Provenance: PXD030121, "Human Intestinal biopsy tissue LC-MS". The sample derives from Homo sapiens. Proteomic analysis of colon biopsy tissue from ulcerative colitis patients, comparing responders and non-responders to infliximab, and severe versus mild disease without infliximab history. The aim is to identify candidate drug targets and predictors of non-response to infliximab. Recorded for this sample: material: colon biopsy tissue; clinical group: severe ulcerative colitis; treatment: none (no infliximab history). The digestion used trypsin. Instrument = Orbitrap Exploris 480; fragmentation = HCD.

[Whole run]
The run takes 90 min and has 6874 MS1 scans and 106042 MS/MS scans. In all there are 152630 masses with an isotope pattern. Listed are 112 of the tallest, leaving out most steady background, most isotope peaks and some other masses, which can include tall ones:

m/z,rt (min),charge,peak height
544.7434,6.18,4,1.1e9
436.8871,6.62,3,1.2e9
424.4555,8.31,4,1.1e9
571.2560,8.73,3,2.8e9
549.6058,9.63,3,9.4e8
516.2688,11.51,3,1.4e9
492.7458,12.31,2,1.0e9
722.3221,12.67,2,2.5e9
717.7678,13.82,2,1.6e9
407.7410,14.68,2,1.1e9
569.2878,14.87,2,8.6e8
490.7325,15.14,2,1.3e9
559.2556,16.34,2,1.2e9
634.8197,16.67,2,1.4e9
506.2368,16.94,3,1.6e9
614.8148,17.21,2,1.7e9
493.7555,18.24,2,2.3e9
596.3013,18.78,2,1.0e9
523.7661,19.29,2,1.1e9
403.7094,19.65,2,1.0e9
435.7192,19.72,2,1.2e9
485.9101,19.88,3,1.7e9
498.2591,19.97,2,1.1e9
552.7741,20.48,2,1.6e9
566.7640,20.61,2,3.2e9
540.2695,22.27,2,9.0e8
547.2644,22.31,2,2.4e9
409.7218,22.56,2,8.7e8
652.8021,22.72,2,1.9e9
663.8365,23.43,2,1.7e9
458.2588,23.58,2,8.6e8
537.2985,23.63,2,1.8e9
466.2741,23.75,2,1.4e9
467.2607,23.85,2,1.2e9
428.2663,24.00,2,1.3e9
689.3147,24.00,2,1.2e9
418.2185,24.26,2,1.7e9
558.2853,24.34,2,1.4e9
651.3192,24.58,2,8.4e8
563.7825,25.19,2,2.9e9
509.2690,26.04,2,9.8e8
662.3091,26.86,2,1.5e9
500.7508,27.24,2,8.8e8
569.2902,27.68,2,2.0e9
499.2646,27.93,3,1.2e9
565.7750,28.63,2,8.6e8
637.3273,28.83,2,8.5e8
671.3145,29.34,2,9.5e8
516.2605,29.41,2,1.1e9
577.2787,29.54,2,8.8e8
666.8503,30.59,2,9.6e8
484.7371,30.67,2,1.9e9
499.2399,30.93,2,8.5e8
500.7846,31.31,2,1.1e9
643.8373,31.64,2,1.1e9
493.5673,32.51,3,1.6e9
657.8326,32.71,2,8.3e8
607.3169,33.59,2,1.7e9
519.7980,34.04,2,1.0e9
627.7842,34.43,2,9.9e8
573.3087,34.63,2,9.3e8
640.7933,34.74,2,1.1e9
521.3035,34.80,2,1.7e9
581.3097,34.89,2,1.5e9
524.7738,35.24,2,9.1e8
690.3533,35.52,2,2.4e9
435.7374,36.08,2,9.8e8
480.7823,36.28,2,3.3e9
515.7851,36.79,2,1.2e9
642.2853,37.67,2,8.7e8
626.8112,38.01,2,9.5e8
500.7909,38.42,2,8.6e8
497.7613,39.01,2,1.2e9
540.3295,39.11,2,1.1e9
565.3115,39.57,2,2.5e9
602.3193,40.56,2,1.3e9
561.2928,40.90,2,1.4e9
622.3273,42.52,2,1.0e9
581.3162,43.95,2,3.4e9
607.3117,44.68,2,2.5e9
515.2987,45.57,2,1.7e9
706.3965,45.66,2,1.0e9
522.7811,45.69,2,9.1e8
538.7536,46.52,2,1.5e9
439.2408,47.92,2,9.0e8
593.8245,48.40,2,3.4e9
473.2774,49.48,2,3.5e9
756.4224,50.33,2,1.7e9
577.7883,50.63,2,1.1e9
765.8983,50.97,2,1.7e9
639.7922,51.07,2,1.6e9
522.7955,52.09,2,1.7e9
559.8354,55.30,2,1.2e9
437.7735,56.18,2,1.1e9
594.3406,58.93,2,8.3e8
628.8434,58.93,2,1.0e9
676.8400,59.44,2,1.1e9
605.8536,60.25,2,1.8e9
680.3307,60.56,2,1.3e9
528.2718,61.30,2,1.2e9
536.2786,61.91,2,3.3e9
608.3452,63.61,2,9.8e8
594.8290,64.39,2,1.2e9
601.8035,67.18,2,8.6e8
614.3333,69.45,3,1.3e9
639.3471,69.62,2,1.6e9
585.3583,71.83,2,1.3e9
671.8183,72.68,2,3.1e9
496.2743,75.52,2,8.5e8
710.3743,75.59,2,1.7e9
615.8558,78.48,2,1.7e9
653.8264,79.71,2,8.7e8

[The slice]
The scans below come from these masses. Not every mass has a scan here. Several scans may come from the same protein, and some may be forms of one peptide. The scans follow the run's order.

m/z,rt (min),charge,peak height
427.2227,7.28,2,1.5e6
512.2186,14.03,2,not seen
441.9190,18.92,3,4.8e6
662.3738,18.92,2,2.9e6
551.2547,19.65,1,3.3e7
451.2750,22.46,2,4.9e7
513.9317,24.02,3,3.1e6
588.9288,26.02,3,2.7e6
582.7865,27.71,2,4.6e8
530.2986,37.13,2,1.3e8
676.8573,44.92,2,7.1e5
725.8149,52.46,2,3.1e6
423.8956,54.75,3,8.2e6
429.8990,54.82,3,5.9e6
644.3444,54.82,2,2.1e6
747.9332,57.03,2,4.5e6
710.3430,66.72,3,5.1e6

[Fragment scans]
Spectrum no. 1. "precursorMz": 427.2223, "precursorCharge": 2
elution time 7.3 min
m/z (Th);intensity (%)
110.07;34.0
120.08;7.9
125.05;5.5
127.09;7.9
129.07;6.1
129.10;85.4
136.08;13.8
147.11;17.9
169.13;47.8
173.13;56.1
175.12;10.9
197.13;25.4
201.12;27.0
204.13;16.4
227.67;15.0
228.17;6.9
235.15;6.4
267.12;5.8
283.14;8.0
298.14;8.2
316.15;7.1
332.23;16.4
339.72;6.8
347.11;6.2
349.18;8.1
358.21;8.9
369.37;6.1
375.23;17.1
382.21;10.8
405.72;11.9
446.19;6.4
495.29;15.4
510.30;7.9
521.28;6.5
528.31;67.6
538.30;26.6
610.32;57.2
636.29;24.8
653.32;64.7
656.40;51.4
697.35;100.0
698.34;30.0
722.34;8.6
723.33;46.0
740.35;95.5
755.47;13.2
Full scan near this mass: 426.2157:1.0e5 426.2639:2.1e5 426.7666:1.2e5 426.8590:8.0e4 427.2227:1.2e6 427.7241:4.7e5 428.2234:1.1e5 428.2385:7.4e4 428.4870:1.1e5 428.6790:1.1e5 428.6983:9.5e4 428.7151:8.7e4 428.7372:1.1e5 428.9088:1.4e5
Annotated peaks:
129.10	y1-H2O
136.08	Imm-Y
147.11	y1
173.13	a2
201.12	b2
204.13	y2
298.14	b3-H2O
316.15	b3
358.21	y3-NH3
375.23	y3
538.30	y4
636.29	y5-NH3
653.32	y5
722.34	y6-H2O
723.33	y6-NH3
740.35	y6
Proposed sequence: LSDYK[+43.0058]GK (90%)
Protein: Peroxiredoxin-1 (PRDX1, Q06830) (or a close relative)

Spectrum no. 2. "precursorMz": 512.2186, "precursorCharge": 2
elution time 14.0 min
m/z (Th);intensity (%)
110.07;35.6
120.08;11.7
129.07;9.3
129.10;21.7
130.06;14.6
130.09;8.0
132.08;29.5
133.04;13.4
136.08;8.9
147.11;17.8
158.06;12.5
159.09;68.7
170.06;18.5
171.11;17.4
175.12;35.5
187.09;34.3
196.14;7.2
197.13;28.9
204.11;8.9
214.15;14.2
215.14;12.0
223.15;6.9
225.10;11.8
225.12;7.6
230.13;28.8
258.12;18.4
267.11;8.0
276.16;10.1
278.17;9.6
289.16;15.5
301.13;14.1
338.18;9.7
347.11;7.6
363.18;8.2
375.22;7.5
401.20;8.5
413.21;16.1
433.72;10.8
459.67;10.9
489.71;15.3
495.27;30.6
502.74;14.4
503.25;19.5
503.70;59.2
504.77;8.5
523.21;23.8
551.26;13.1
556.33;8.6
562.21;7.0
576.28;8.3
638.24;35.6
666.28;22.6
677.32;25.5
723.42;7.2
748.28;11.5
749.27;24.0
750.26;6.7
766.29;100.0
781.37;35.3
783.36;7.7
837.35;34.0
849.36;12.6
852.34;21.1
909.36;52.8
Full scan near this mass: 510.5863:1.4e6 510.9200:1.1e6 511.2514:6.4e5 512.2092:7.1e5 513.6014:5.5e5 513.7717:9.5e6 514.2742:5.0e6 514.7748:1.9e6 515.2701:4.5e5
Annotated peaks:
110.07	Imm-H
129.10	y1-H2O
130.09	y1-NH3
133.04	Imm-C(cam)
136.08	Imm-Y
147.11	y1
159.09	Imm-W
276.16	y2
347.11	b2
413.21	y3
503.70	parent-NH3^2+
562.21	internal C[+57.0215]TYH
677.32	y5
748.28	b5
837.35	y6
Proposed sequence: WC[+57.0215]TYHEK (90%)
Protein: Aldo-keto reductase family 1 member B1 (AKR1B1, P15121)

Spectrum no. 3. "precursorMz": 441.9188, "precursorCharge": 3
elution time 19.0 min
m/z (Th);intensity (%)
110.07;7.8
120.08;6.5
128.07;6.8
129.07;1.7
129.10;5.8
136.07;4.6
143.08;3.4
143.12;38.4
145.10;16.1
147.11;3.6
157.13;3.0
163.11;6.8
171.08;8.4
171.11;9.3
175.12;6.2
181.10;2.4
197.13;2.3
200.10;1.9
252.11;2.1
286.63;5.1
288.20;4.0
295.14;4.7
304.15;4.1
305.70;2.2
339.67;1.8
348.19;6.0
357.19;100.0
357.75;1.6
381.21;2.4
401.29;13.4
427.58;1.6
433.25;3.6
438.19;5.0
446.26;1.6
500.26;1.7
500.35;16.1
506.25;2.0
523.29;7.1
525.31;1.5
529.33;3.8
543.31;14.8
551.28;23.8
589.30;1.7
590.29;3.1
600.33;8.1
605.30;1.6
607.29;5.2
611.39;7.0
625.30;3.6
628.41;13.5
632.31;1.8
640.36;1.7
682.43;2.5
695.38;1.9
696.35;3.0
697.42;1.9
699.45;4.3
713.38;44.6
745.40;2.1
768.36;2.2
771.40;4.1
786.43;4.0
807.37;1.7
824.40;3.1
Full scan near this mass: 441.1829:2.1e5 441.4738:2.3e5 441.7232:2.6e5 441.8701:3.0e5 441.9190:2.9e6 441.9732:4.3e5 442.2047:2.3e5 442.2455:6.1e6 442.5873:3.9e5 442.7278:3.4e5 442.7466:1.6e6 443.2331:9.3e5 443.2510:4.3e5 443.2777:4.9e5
Annotated peaks:
110.07	Imm-H
175.12	y1
252.11	b2
288.20	y2
304.15	b5-H2O^2+
339.67	b6-H2O^2+
401.29	y3
500.35	y4
506.25	b4-H2O
607.29	b5-H2O
611.39	y5-NH3
625.30	b5
628.41	y5
699.45	y6
807.37	b7-NH3
824.40	b7
Proposed sequence: HNK[+43.0058]TTAQVLIR (85%); else anything else (15%)
Protein: Aldo-keto reductase family 1 member B1 (AKR1B1, P15121)

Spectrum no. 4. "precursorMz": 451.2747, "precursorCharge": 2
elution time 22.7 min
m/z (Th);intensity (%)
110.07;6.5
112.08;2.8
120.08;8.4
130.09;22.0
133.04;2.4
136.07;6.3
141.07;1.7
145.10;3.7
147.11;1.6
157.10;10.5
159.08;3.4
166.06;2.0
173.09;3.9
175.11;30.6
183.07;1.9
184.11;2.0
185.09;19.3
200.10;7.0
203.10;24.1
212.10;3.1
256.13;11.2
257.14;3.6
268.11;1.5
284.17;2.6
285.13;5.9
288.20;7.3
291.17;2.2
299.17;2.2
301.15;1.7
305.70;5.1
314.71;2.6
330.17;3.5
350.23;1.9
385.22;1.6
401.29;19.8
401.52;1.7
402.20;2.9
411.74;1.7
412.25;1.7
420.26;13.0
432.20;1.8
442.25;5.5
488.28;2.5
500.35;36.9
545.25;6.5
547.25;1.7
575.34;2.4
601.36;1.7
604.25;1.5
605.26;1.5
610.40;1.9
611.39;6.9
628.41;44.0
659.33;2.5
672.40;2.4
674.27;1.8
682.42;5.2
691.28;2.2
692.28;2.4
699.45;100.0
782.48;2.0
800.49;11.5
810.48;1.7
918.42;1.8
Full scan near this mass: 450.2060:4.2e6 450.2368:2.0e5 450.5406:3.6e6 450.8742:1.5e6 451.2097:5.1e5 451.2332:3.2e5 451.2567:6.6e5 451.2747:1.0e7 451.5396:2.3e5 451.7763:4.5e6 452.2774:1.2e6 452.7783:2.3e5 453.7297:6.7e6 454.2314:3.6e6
Against scan 3, the neutral mass is about 422.20 Da lighter. The peaks in common include scan 3's y2, y3, y4, y5 and y6. Shifted by that mass: scan 3's b5 to 203.10 (b2 here), b7 to 402.20 (b4 here).
Annotated peaks:
145.10	internal TA-CO
173.09	internal TA
175.11	a2
185.09	b2-H2O
200.10	internal AQ
203.10	b2
256.13	b3-H2O
288.20	y2
299.17	internal AQV
301.15	internal TAQ
314.71	y5^2+
350.23	y6^2+
401.29	y3
402.20	b4
500.35	y4
611.39	y5-NH3
628.41	y5
682.42	y6-NH3
699.45	y6
782.48	y7-H2O
800.49	y7
Proposed sequence: TTAQVLIR (99%)
Protein: Aldo-keto reductase family 1 member B1 (AKR1B1, P15121) (or a close relative)
Further peaks fit a co-eluting peptide: FHFGDSLC[+57.0215]THK [z=3] - y1 147.11, y2 284.17, b2 285.13, y3 385.22, b3 432.20, y4 545.25, b5 604.25, b6 691.28

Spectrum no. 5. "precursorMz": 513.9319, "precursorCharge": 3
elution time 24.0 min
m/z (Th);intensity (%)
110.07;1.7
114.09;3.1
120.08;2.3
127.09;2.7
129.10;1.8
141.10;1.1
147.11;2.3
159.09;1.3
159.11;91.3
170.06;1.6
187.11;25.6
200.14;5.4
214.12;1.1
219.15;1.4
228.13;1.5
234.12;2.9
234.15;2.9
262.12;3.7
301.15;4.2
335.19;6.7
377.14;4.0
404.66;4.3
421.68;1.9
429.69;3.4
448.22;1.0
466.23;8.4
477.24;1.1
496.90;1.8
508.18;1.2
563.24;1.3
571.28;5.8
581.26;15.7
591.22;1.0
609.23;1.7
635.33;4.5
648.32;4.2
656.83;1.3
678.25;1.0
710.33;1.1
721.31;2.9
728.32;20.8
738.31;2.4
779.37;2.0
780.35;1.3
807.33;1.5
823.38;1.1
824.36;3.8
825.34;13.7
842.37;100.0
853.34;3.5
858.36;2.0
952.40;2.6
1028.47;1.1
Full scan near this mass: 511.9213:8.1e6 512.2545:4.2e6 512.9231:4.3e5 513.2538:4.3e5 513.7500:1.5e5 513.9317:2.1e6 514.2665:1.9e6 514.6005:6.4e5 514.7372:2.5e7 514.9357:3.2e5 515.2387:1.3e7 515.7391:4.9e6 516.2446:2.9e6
Annotated peaks:
110.07	Imm-H
200.14	a2
228.13	b2
429.69	y7^2+
477.24	y4
571.28	y10^2+
648.32	y11-NH3^2+
656.83	y11^2+
721.31	y6
858.36	y7
1028.47	y9
Proposed sequence: NLK[+43.0058]LGIHEDSTNR (40%); else anything else (60%)
Protein: Heat shock protein HSP 90-beta (HSP90AB1, P08238), if the peptide is right

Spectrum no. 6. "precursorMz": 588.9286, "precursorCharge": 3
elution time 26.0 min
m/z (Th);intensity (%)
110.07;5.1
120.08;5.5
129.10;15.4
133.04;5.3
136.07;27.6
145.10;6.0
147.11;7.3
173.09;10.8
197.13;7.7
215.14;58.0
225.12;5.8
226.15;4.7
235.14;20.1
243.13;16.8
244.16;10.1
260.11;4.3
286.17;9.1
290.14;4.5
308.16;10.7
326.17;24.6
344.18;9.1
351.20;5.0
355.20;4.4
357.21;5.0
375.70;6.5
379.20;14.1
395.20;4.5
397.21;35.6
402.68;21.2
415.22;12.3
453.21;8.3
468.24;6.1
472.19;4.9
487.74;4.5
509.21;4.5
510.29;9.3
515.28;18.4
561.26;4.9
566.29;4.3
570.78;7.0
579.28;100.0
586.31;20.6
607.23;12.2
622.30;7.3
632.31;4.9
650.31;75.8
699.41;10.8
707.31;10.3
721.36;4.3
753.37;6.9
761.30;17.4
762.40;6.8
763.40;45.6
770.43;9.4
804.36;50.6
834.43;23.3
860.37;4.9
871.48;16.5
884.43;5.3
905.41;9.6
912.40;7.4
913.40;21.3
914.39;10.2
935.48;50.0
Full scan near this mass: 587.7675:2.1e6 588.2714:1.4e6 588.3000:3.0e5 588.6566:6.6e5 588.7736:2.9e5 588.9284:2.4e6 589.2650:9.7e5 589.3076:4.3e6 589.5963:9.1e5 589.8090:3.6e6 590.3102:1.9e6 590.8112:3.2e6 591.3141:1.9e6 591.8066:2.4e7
Annotated peaks:
120.08	Imm-F
129.10	y1-H2O
133.04	Imm-C(cam)
147.11	y1
402.68	y7^2+
453.21	y8^2+
570.78	y11-H2O^2+
607.23	b5
707.31	y6
761.30	b7
804.36	y7
860.37	b8
905.41	y8
Proposed sequence: QNC[+57.0215]GFPGVTPSQC[+57.0215]ANK (90%)
Protein: Trefoil factor 1 (TFF1, P04155)
Further peaks fit a co-eluting peptide: EITALAPSTM[+15.9949]K [z=2] - b2 243.13, b3 344.18, y3 395.20, b4 415.22, y5 579.28, y6 650.31, y7 763.40, y8 834.43, y9 935.48

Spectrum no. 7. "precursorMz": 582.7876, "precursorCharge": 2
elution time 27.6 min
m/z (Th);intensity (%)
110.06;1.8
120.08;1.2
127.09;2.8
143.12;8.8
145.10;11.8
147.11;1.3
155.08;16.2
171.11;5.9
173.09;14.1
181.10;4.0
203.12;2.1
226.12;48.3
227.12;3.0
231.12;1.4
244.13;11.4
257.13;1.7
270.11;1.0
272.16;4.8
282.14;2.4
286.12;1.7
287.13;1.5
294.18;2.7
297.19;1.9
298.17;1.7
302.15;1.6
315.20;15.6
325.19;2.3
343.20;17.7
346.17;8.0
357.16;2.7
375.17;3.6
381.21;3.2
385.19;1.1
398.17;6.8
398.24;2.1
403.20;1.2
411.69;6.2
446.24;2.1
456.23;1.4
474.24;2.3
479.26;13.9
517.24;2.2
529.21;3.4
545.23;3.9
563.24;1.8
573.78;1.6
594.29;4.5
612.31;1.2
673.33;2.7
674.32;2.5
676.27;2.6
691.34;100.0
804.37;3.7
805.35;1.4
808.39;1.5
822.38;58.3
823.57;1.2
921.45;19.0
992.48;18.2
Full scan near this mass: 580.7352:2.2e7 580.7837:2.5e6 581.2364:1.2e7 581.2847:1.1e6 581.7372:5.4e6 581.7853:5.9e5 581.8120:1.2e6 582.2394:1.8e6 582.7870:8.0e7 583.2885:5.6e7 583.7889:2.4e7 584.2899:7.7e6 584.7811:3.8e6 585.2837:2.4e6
Annotated peaks:
120.08	Imm-F
143.12	internal AV-CO
145.10	a2
147.11	y1
155.08	b2-H2O
171.11	internal AV
173.09	b2
203.12	internal VM-CO
226.12	b3-H2O
231.12	internal VM
244.13	b3
270.11	internal PDG
272.16	internal TAV
294.18	y2
302.15	internal AVM
315.20	a4
325.19	b4-H2O
343.20	b4
346.17	y6^2+
398.17	internal PDGQ
403.20	internal TAVM
411.69	y7^2+
446.24	a5
456.23	b5-H2O
474.24	b5
479.26	y4
545.23	internal PDGQF
573.78	parent-H2O^2+
594.29	y5
673.33	y6-H2O
691.34	y6
804.37	y7-H2O
805.35	y7-NH3
822.38	y7
921.45	y8
992.48	y9
Proposed sequence: ATAVMPDGQFK (99%)
Protein: Peroxiredoxin-1 (PRDX1, Q06830)

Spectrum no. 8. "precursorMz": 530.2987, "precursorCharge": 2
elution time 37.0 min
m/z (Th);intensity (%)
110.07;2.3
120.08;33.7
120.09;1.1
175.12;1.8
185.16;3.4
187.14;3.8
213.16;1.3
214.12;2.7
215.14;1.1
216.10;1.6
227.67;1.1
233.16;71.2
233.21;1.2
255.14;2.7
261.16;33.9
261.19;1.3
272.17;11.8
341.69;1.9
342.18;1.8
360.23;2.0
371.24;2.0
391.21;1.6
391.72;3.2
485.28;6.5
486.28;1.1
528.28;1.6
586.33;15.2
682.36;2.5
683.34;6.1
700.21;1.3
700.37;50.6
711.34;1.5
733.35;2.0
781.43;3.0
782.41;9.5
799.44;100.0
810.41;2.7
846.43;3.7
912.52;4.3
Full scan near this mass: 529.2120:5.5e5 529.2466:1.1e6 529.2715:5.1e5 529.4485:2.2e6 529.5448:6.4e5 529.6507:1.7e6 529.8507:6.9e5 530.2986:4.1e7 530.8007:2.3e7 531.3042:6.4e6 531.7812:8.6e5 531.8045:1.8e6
Annotated peaks:
120.08	Imm-F
175.12	y1
185.16	internal IV-CO
213.16	internal IV
214.12	internal VN
216.10	internal NT
233.16	a2
255.14	y2-NH3
261.16	b2
272.17	y2
341.69	y6-H2O^2+
342.18	y6-NH3^2+
360.23	b3
371.24	y3
391.21	y7-H2O^2+
485.28	y4
586.33	y5
682.36	y6-H2O
683.34	y6-NH3
700.37	y6
781.43	y7-H2O
782.41	y7-NH3
799.44	y7
912.52	y8
Proposed sequence: FIVNTNVPR (99%)
Protein: Macrophage migration inhibitory factor (MIF, P14174)

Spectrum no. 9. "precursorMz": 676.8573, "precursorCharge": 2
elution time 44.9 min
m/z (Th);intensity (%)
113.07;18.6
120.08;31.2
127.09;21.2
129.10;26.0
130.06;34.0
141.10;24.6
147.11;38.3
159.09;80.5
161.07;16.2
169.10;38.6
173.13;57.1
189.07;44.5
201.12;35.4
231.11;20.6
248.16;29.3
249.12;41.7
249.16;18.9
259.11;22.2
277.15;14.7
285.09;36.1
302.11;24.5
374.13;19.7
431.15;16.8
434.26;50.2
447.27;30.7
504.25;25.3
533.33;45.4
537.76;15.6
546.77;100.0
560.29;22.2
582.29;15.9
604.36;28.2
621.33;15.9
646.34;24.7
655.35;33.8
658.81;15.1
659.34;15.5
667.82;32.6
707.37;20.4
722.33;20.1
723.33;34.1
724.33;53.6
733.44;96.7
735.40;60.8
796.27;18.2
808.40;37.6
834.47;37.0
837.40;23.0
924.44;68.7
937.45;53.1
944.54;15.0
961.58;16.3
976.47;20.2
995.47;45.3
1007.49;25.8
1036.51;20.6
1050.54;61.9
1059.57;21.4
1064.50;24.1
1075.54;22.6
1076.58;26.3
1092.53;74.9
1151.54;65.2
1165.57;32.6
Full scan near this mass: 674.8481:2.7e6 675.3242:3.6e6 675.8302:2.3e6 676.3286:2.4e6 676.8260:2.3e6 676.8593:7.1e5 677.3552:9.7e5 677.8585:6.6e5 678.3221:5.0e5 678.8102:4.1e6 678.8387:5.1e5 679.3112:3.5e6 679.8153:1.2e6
Annotated peaks:
120.08	Imm-F
129.10	y1-H2O
147.11	y1
248.16	y2
249.12	a2
259.11	b2-H2O
374.13	b3-H2O
431.15	b4-H2O
434.26	y4
533.33	y5
733.44	y7
944.54	y9-NH3
1059.57	y10-NH3
1076.58	y10
Proposed sequence: EFDGK[+43.0058]SLVSVTK (90%)
Protein: Heat shock protein HSP 90-beta (HSP90AB1, P08238) (or a close relative)

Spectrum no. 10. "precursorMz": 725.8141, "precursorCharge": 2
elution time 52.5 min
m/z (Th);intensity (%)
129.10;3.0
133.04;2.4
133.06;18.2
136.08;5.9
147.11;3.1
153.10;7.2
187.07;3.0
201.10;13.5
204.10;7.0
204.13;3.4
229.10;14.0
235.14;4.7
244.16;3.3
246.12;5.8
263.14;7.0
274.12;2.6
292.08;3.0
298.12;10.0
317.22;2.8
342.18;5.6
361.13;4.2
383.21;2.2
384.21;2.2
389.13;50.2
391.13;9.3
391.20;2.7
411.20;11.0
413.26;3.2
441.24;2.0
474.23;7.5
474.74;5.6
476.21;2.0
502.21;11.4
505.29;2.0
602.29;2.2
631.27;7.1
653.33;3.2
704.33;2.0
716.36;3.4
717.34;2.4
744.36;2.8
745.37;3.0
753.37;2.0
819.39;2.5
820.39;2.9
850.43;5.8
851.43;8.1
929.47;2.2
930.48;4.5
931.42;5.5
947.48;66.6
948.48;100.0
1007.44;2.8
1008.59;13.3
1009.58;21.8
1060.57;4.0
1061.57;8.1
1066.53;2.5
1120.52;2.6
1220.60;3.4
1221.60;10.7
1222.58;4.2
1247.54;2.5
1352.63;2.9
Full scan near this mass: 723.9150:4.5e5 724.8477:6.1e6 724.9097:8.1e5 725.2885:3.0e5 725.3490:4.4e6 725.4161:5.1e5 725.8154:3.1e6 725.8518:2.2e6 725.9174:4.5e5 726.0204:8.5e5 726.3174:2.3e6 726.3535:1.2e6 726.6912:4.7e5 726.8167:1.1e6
Annotated peaks:
133.06	y1
136.08	Imm-Y
187.07	y2-NH3
204.10	y2
235.14	a2
263.14	b2
653.33	b5
931.42	b7
1247.54	b10
Proposed sequence: VYINYYDMNAAN (75%); else anything else (25%)
Protein: Macrophage migration inhibitory factor (MIF, P14174), if the peptide is right

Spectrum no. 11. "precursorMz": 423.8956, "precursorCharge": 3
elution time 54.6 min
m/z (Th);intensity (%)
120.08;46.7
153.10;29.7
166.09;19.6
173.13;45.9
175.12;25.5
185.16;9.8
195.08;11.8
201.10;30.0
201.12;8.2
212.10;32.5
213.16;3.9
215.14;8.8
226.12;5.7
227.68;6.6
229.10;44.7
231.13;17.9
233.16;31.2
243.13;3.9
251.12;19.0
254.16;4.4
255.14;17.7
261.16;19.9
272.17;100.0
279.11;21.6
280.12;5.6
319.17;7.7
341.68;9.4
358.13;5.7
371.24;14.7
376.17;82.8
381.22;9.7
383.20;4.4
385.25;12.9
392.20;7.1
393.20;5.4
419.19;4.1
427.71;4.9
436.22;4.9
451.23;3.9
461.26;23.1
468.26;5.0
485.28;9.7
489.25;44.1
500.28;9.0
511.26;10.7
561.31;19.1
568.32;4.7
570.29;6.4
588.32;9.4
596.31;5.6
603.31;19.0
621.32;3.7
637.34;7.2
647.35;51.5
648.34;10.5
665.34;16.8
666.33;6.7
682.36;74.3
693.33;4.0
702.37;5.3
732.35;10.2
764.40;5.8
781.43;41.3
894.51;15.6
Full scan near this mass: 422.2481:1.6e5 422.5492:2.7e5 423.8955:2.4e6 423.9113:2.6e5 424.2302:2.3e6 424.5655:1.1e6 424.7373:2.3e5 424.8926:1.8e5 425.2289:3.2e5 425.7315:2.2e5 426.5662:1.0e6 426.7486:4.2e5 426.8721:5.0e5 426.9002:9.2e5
Compared with scan 8, this peptide measures about 210.08 Da heavier. Recurring here: scan 8's y1, y2, y3 and y4.
Annotated peaks:
120.08	Imm-F
175.12	y1
185.16	internal IV-CO
201.10	a2
213.16	internal IV
229.10	b2
233.16	internal FI-CO
251.12	internal MF-CO
254.16	y2-H2O
255.14	y2-NH3
261.16	internal FI
272.17	y2
279.11	internal MF
341.68	y6^2+
371.24	y3
376.17	b3
392.20	internal MFI
461.26	a4
468.26	y4-NH3
485.28	y4
489.25	b4
568.32	y5
588.32	b5
665.34	y6-NH3
682.36	y6
702.37	b6
764.40	y7-NH3
781.43	y7
894.51	y8
Proposed sequence: PMFIVNT[-18.0106]NVPR (90%)
Protein: Macrophage migration inhibitory factor (MIF, P14174)

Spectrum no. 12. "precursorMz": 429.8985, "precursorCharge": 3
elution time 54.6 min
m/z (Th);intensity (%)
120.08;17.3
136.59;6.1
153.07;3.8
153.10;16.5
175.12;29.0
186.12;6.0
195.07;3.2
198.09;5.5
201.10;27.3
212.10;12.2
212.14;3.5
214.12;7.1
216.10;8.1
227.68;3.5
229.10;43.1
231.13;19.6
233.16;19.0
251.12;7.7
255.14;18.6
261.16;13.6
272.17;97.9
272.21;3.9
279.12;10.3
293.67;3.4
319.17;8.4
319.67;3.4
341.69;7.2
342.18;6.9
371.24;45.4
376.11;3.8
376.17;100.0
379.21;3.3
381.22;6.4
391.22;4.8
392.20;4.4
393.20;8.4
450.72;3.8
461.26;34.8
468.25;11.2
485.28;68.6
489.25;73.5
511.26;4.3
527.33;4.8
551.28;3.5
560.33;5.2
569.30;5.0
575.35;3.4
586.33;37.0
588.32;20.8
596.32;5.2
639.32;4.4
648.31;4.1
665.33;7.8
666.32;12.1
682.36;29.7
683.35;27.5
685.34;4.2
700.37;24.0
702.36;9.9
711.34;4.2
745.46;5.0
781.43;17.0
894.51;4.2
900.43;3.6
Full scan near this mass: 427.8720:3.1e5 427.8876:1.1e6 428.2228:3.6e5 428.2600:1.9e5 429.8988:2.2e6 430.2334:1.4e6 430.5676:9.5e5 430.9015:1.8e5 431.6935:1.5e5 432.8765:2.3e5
Relative to scan 11, the neutral mass is about 18.01 Da heavier. The peaks in common include that scan's b3, b4, b5, b6, y1, y2, y3 and y4. Moved by the same mass: scan 11's y5 to 586.33, y6 to 700.37.
Annotated peaks:
120.08	Imm-F
136.59	y2^2+
175.12	y1
186.12	y3^2+
198.09	internal NT-H2O
201.10	a2
214.12	internal VN
216.10	internal NT
229.10	b2
233.16	internal FI-CO
251.12	internal MF-CO
255.14	y2-NH3
261.16	internal FI
272.17	y2
279.12	internal MF
293.67	y5^2+
341.69	y6-H2O^2+
371.24	y3
376.17	b3
391.22	y7-H2O^2+
392.20	internal MFI
461.26	a4
468.25	y4-NH3
485.28	y4
489.25	b4
560.33	a5
569.30	y5-NH3
586.33	y5
588.32	b5
682.36	y6-H2O
700.37	y6
702.36	b6
781.43	y7-H2O
894.51	y8-H2O
Proposed sequence: PMFIVNTNVPR (99%)
Protein: Macrophage migration inhibitory factor (MIF, P14174)

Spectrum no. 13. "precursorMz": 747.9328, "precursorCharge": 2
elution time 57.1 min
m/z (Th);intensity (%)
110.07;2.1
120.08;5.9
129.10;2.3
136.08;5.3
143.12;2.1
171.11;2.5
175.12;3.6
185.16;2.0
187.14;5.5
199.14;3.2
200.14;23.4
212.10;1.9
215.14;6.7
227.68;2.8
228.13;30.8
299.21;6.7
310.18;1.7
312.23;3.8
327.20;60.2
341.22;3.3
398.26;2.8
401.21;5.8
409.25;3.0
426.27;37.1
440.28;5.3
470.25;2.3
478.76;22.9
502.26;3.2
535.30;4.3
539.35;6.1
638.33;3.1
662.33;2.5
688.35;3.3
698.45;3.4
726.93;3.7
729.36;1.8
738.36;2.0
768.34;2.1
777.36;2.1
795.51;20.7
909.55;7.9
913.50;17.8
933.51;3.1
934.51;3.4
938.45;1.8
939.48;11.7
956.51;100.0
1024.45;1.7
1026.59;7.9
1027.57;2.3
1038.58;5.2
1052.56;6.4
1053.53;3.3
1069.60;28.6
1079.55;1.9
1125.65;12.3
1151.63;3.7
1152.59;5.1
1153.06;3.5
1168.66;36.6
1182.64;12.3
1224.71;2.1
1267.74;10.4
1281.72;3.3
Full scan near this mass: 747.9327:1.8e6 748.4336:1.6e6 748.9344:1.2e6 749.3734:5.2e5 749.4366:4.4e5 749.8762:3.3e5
Annotated peaks:
175.12	y1
199.14	internal VV
200.14	a2
228.13	b2
299.21	a3
310.18	b3-NH3
312.23	internal LVV
327.20	b3
401.21	y3
409.25	b4-NH3
426.27	b4
478.76	y8^2+
502.26	y4
535.30	y9^2+
539.35	b5
939.48	y8-NH3
956.51	y8
1052.56	y9-NH3
1069.60	y9
1151.63	y10-NH3
1168.66	y10
1267.74	y11
Proposed sequence: NLVVIPK[+43.0058]SVTPER (90%)
Protein: Aldo-keto reductase family 1 member B1 (AKR1B1, P15121)

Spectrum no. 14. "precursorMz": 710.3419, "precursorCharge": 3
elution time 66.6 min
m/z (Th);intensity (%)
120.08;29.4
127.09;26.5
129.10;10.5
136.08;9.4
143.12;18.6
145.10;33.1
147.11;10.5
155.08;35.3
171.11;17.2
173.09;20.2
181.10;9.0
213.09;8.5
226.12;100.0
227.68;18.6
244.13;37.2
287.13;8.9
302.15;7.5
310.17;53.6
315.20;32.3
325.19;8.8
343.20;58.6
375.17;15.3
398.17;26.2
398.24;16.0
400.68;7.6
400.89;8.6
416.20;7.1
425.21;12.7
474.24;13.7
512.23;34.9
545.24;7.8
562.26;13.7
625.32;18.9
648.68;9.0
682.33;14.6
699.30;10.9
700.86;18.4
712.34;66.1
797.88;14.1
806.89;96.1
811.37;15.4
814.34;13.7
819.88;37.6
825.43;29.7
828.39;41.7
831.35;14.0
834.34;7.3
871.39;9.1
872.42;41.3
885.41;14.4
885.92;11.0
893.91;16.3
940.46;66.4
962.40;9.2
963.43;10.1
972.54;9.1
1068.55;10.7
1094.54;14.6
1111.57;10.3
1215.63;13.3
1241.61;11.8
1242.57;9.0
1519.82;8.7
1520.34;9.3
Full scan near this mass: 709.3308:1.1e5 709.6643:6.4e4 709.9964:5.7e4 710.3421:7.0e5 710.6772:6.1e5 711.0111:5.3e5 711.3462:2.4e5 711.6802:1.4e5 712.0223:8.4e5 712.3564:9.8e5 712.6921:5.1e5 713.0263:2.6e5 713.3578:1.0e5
Relative to scan 7, the neutral mass is about 964.44 Da heavier. The peaks in common include scan 7's b2, b3, b4, b5 and y1. Moved by the same mass, divided by the ion's charge: scan 7's y6^2+ to 828.39 (y14^2+ here), y7^2+ to 893.91 (y15^2+ here).
Annotated peaks:
120.08	Imm-F
129.10	y1-H2O
136.08	Imm-Y
143.12	internal AV-CO
145.10	a2
147.11	y1
155.08	b2-H2O
171.11	internal AV
173.09	b2
213.09	internal PD
226.12	b3-H2O
244.13	b3
287.13	internal K[+43.0058]D
302.15	internal AVM
310.17	y2
315.20	a4
325.19	b4-H2O
343.20	b4
398.17	internal PDGQ
425.21	y3
474.24	b5
512.23	y4
545.24	internal PDGQF
562.26	internal QFK[+43.0058]D
625.32	y5
712.34	y6
819.88	y14-NH3^2+
825.43	y7
828.39	y14^2+
871.39	b9
885.41	y15-NH3^2+
893.91	y15^2+
940.46	y8
1094.54	y9-NH3
1111.57	y9
1241.61	y10-NH3
Proposed sequence: ATAVMPDGQFK[+43.0058]DISLSDYK (70%); else anything else (30%)
Protein: Peroxiredoxin-1 (PRDX1, Q06830), if the peptide is right

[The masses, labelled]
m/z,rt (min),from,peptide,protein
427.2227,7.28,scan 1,LSDYK[+43.0058]GK,PRDX1 (or a close relative)
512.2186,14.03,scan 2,WC[+57.0215]TYHEK,AKR1B1
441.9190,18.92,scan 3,HNK[+43.0058]TTAQVLIR,AKR1B1
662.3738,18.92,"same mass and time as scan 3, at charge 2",HNK[+43.0058]TTAQVLIR,AKR1B1
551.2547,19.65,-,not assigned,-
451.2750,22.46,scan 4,TTAQVLIR,AKR1B1 (or a close relative)
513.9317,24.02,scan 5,NLK[+43.0058]LGIHEDSTNR (only a guess),"HSP90AB1, if the peptide is right"
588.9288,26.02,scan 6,QNC[+57.0215]GFPGVTPSQC[+57.0215]ANK,TFF1
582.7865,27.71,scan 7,ATAVMPDGQFK,PRDX1
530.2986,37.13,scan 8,FIVNTNVPR,MIF
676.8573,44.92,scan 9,EFDGK[+43.0058]SLVSVTK,HSP90AB1 (or a close relative)
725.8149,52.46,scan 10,VYINYYDMNAAN (uncertain),"MIF, if the peptide is right"
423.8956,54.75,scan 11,PMFIVNT[-18.0106]NVPR,MIF
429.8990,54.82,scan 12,PMFIVNTNVPR,MIF
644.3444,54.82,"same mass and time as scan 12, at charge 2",PMFIVNTNVPR,MIF
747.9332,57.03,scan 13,NLVVIPK[+43.0058]SVTPER,AKR1B1
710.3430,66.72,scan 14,ATAVMPDGQFK[+43.0058]DISLSDYK (uncertain),"PRDX1, if the peptide is right"

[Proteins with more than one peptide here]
- Scans 1 and 7: 2 peptides of Peroxiredoxin-1 (PRDX1, Q06830). These scans cover residues 17-27 and 31-37 of its 199 residues. 1 of the peptides could also come from a close relative. Scan 14 may belong here too.
- Scans 2, 3, 4 and 13: 4 peptides of Aldo-keto reductase family 1 member B1 (AKR1B1, P15121). These scans cover residues 80-86, 241-251 and 257-269 of its 316 residues. 1 of the peptides could also come from a close relative.
- Scans 8, 11 and 12: 2 peptides of Macrophage migration inhibitory factor (MIF, P14174). These scans cover residues 2-12 of its 115 residues. Scan 10 may belong here too.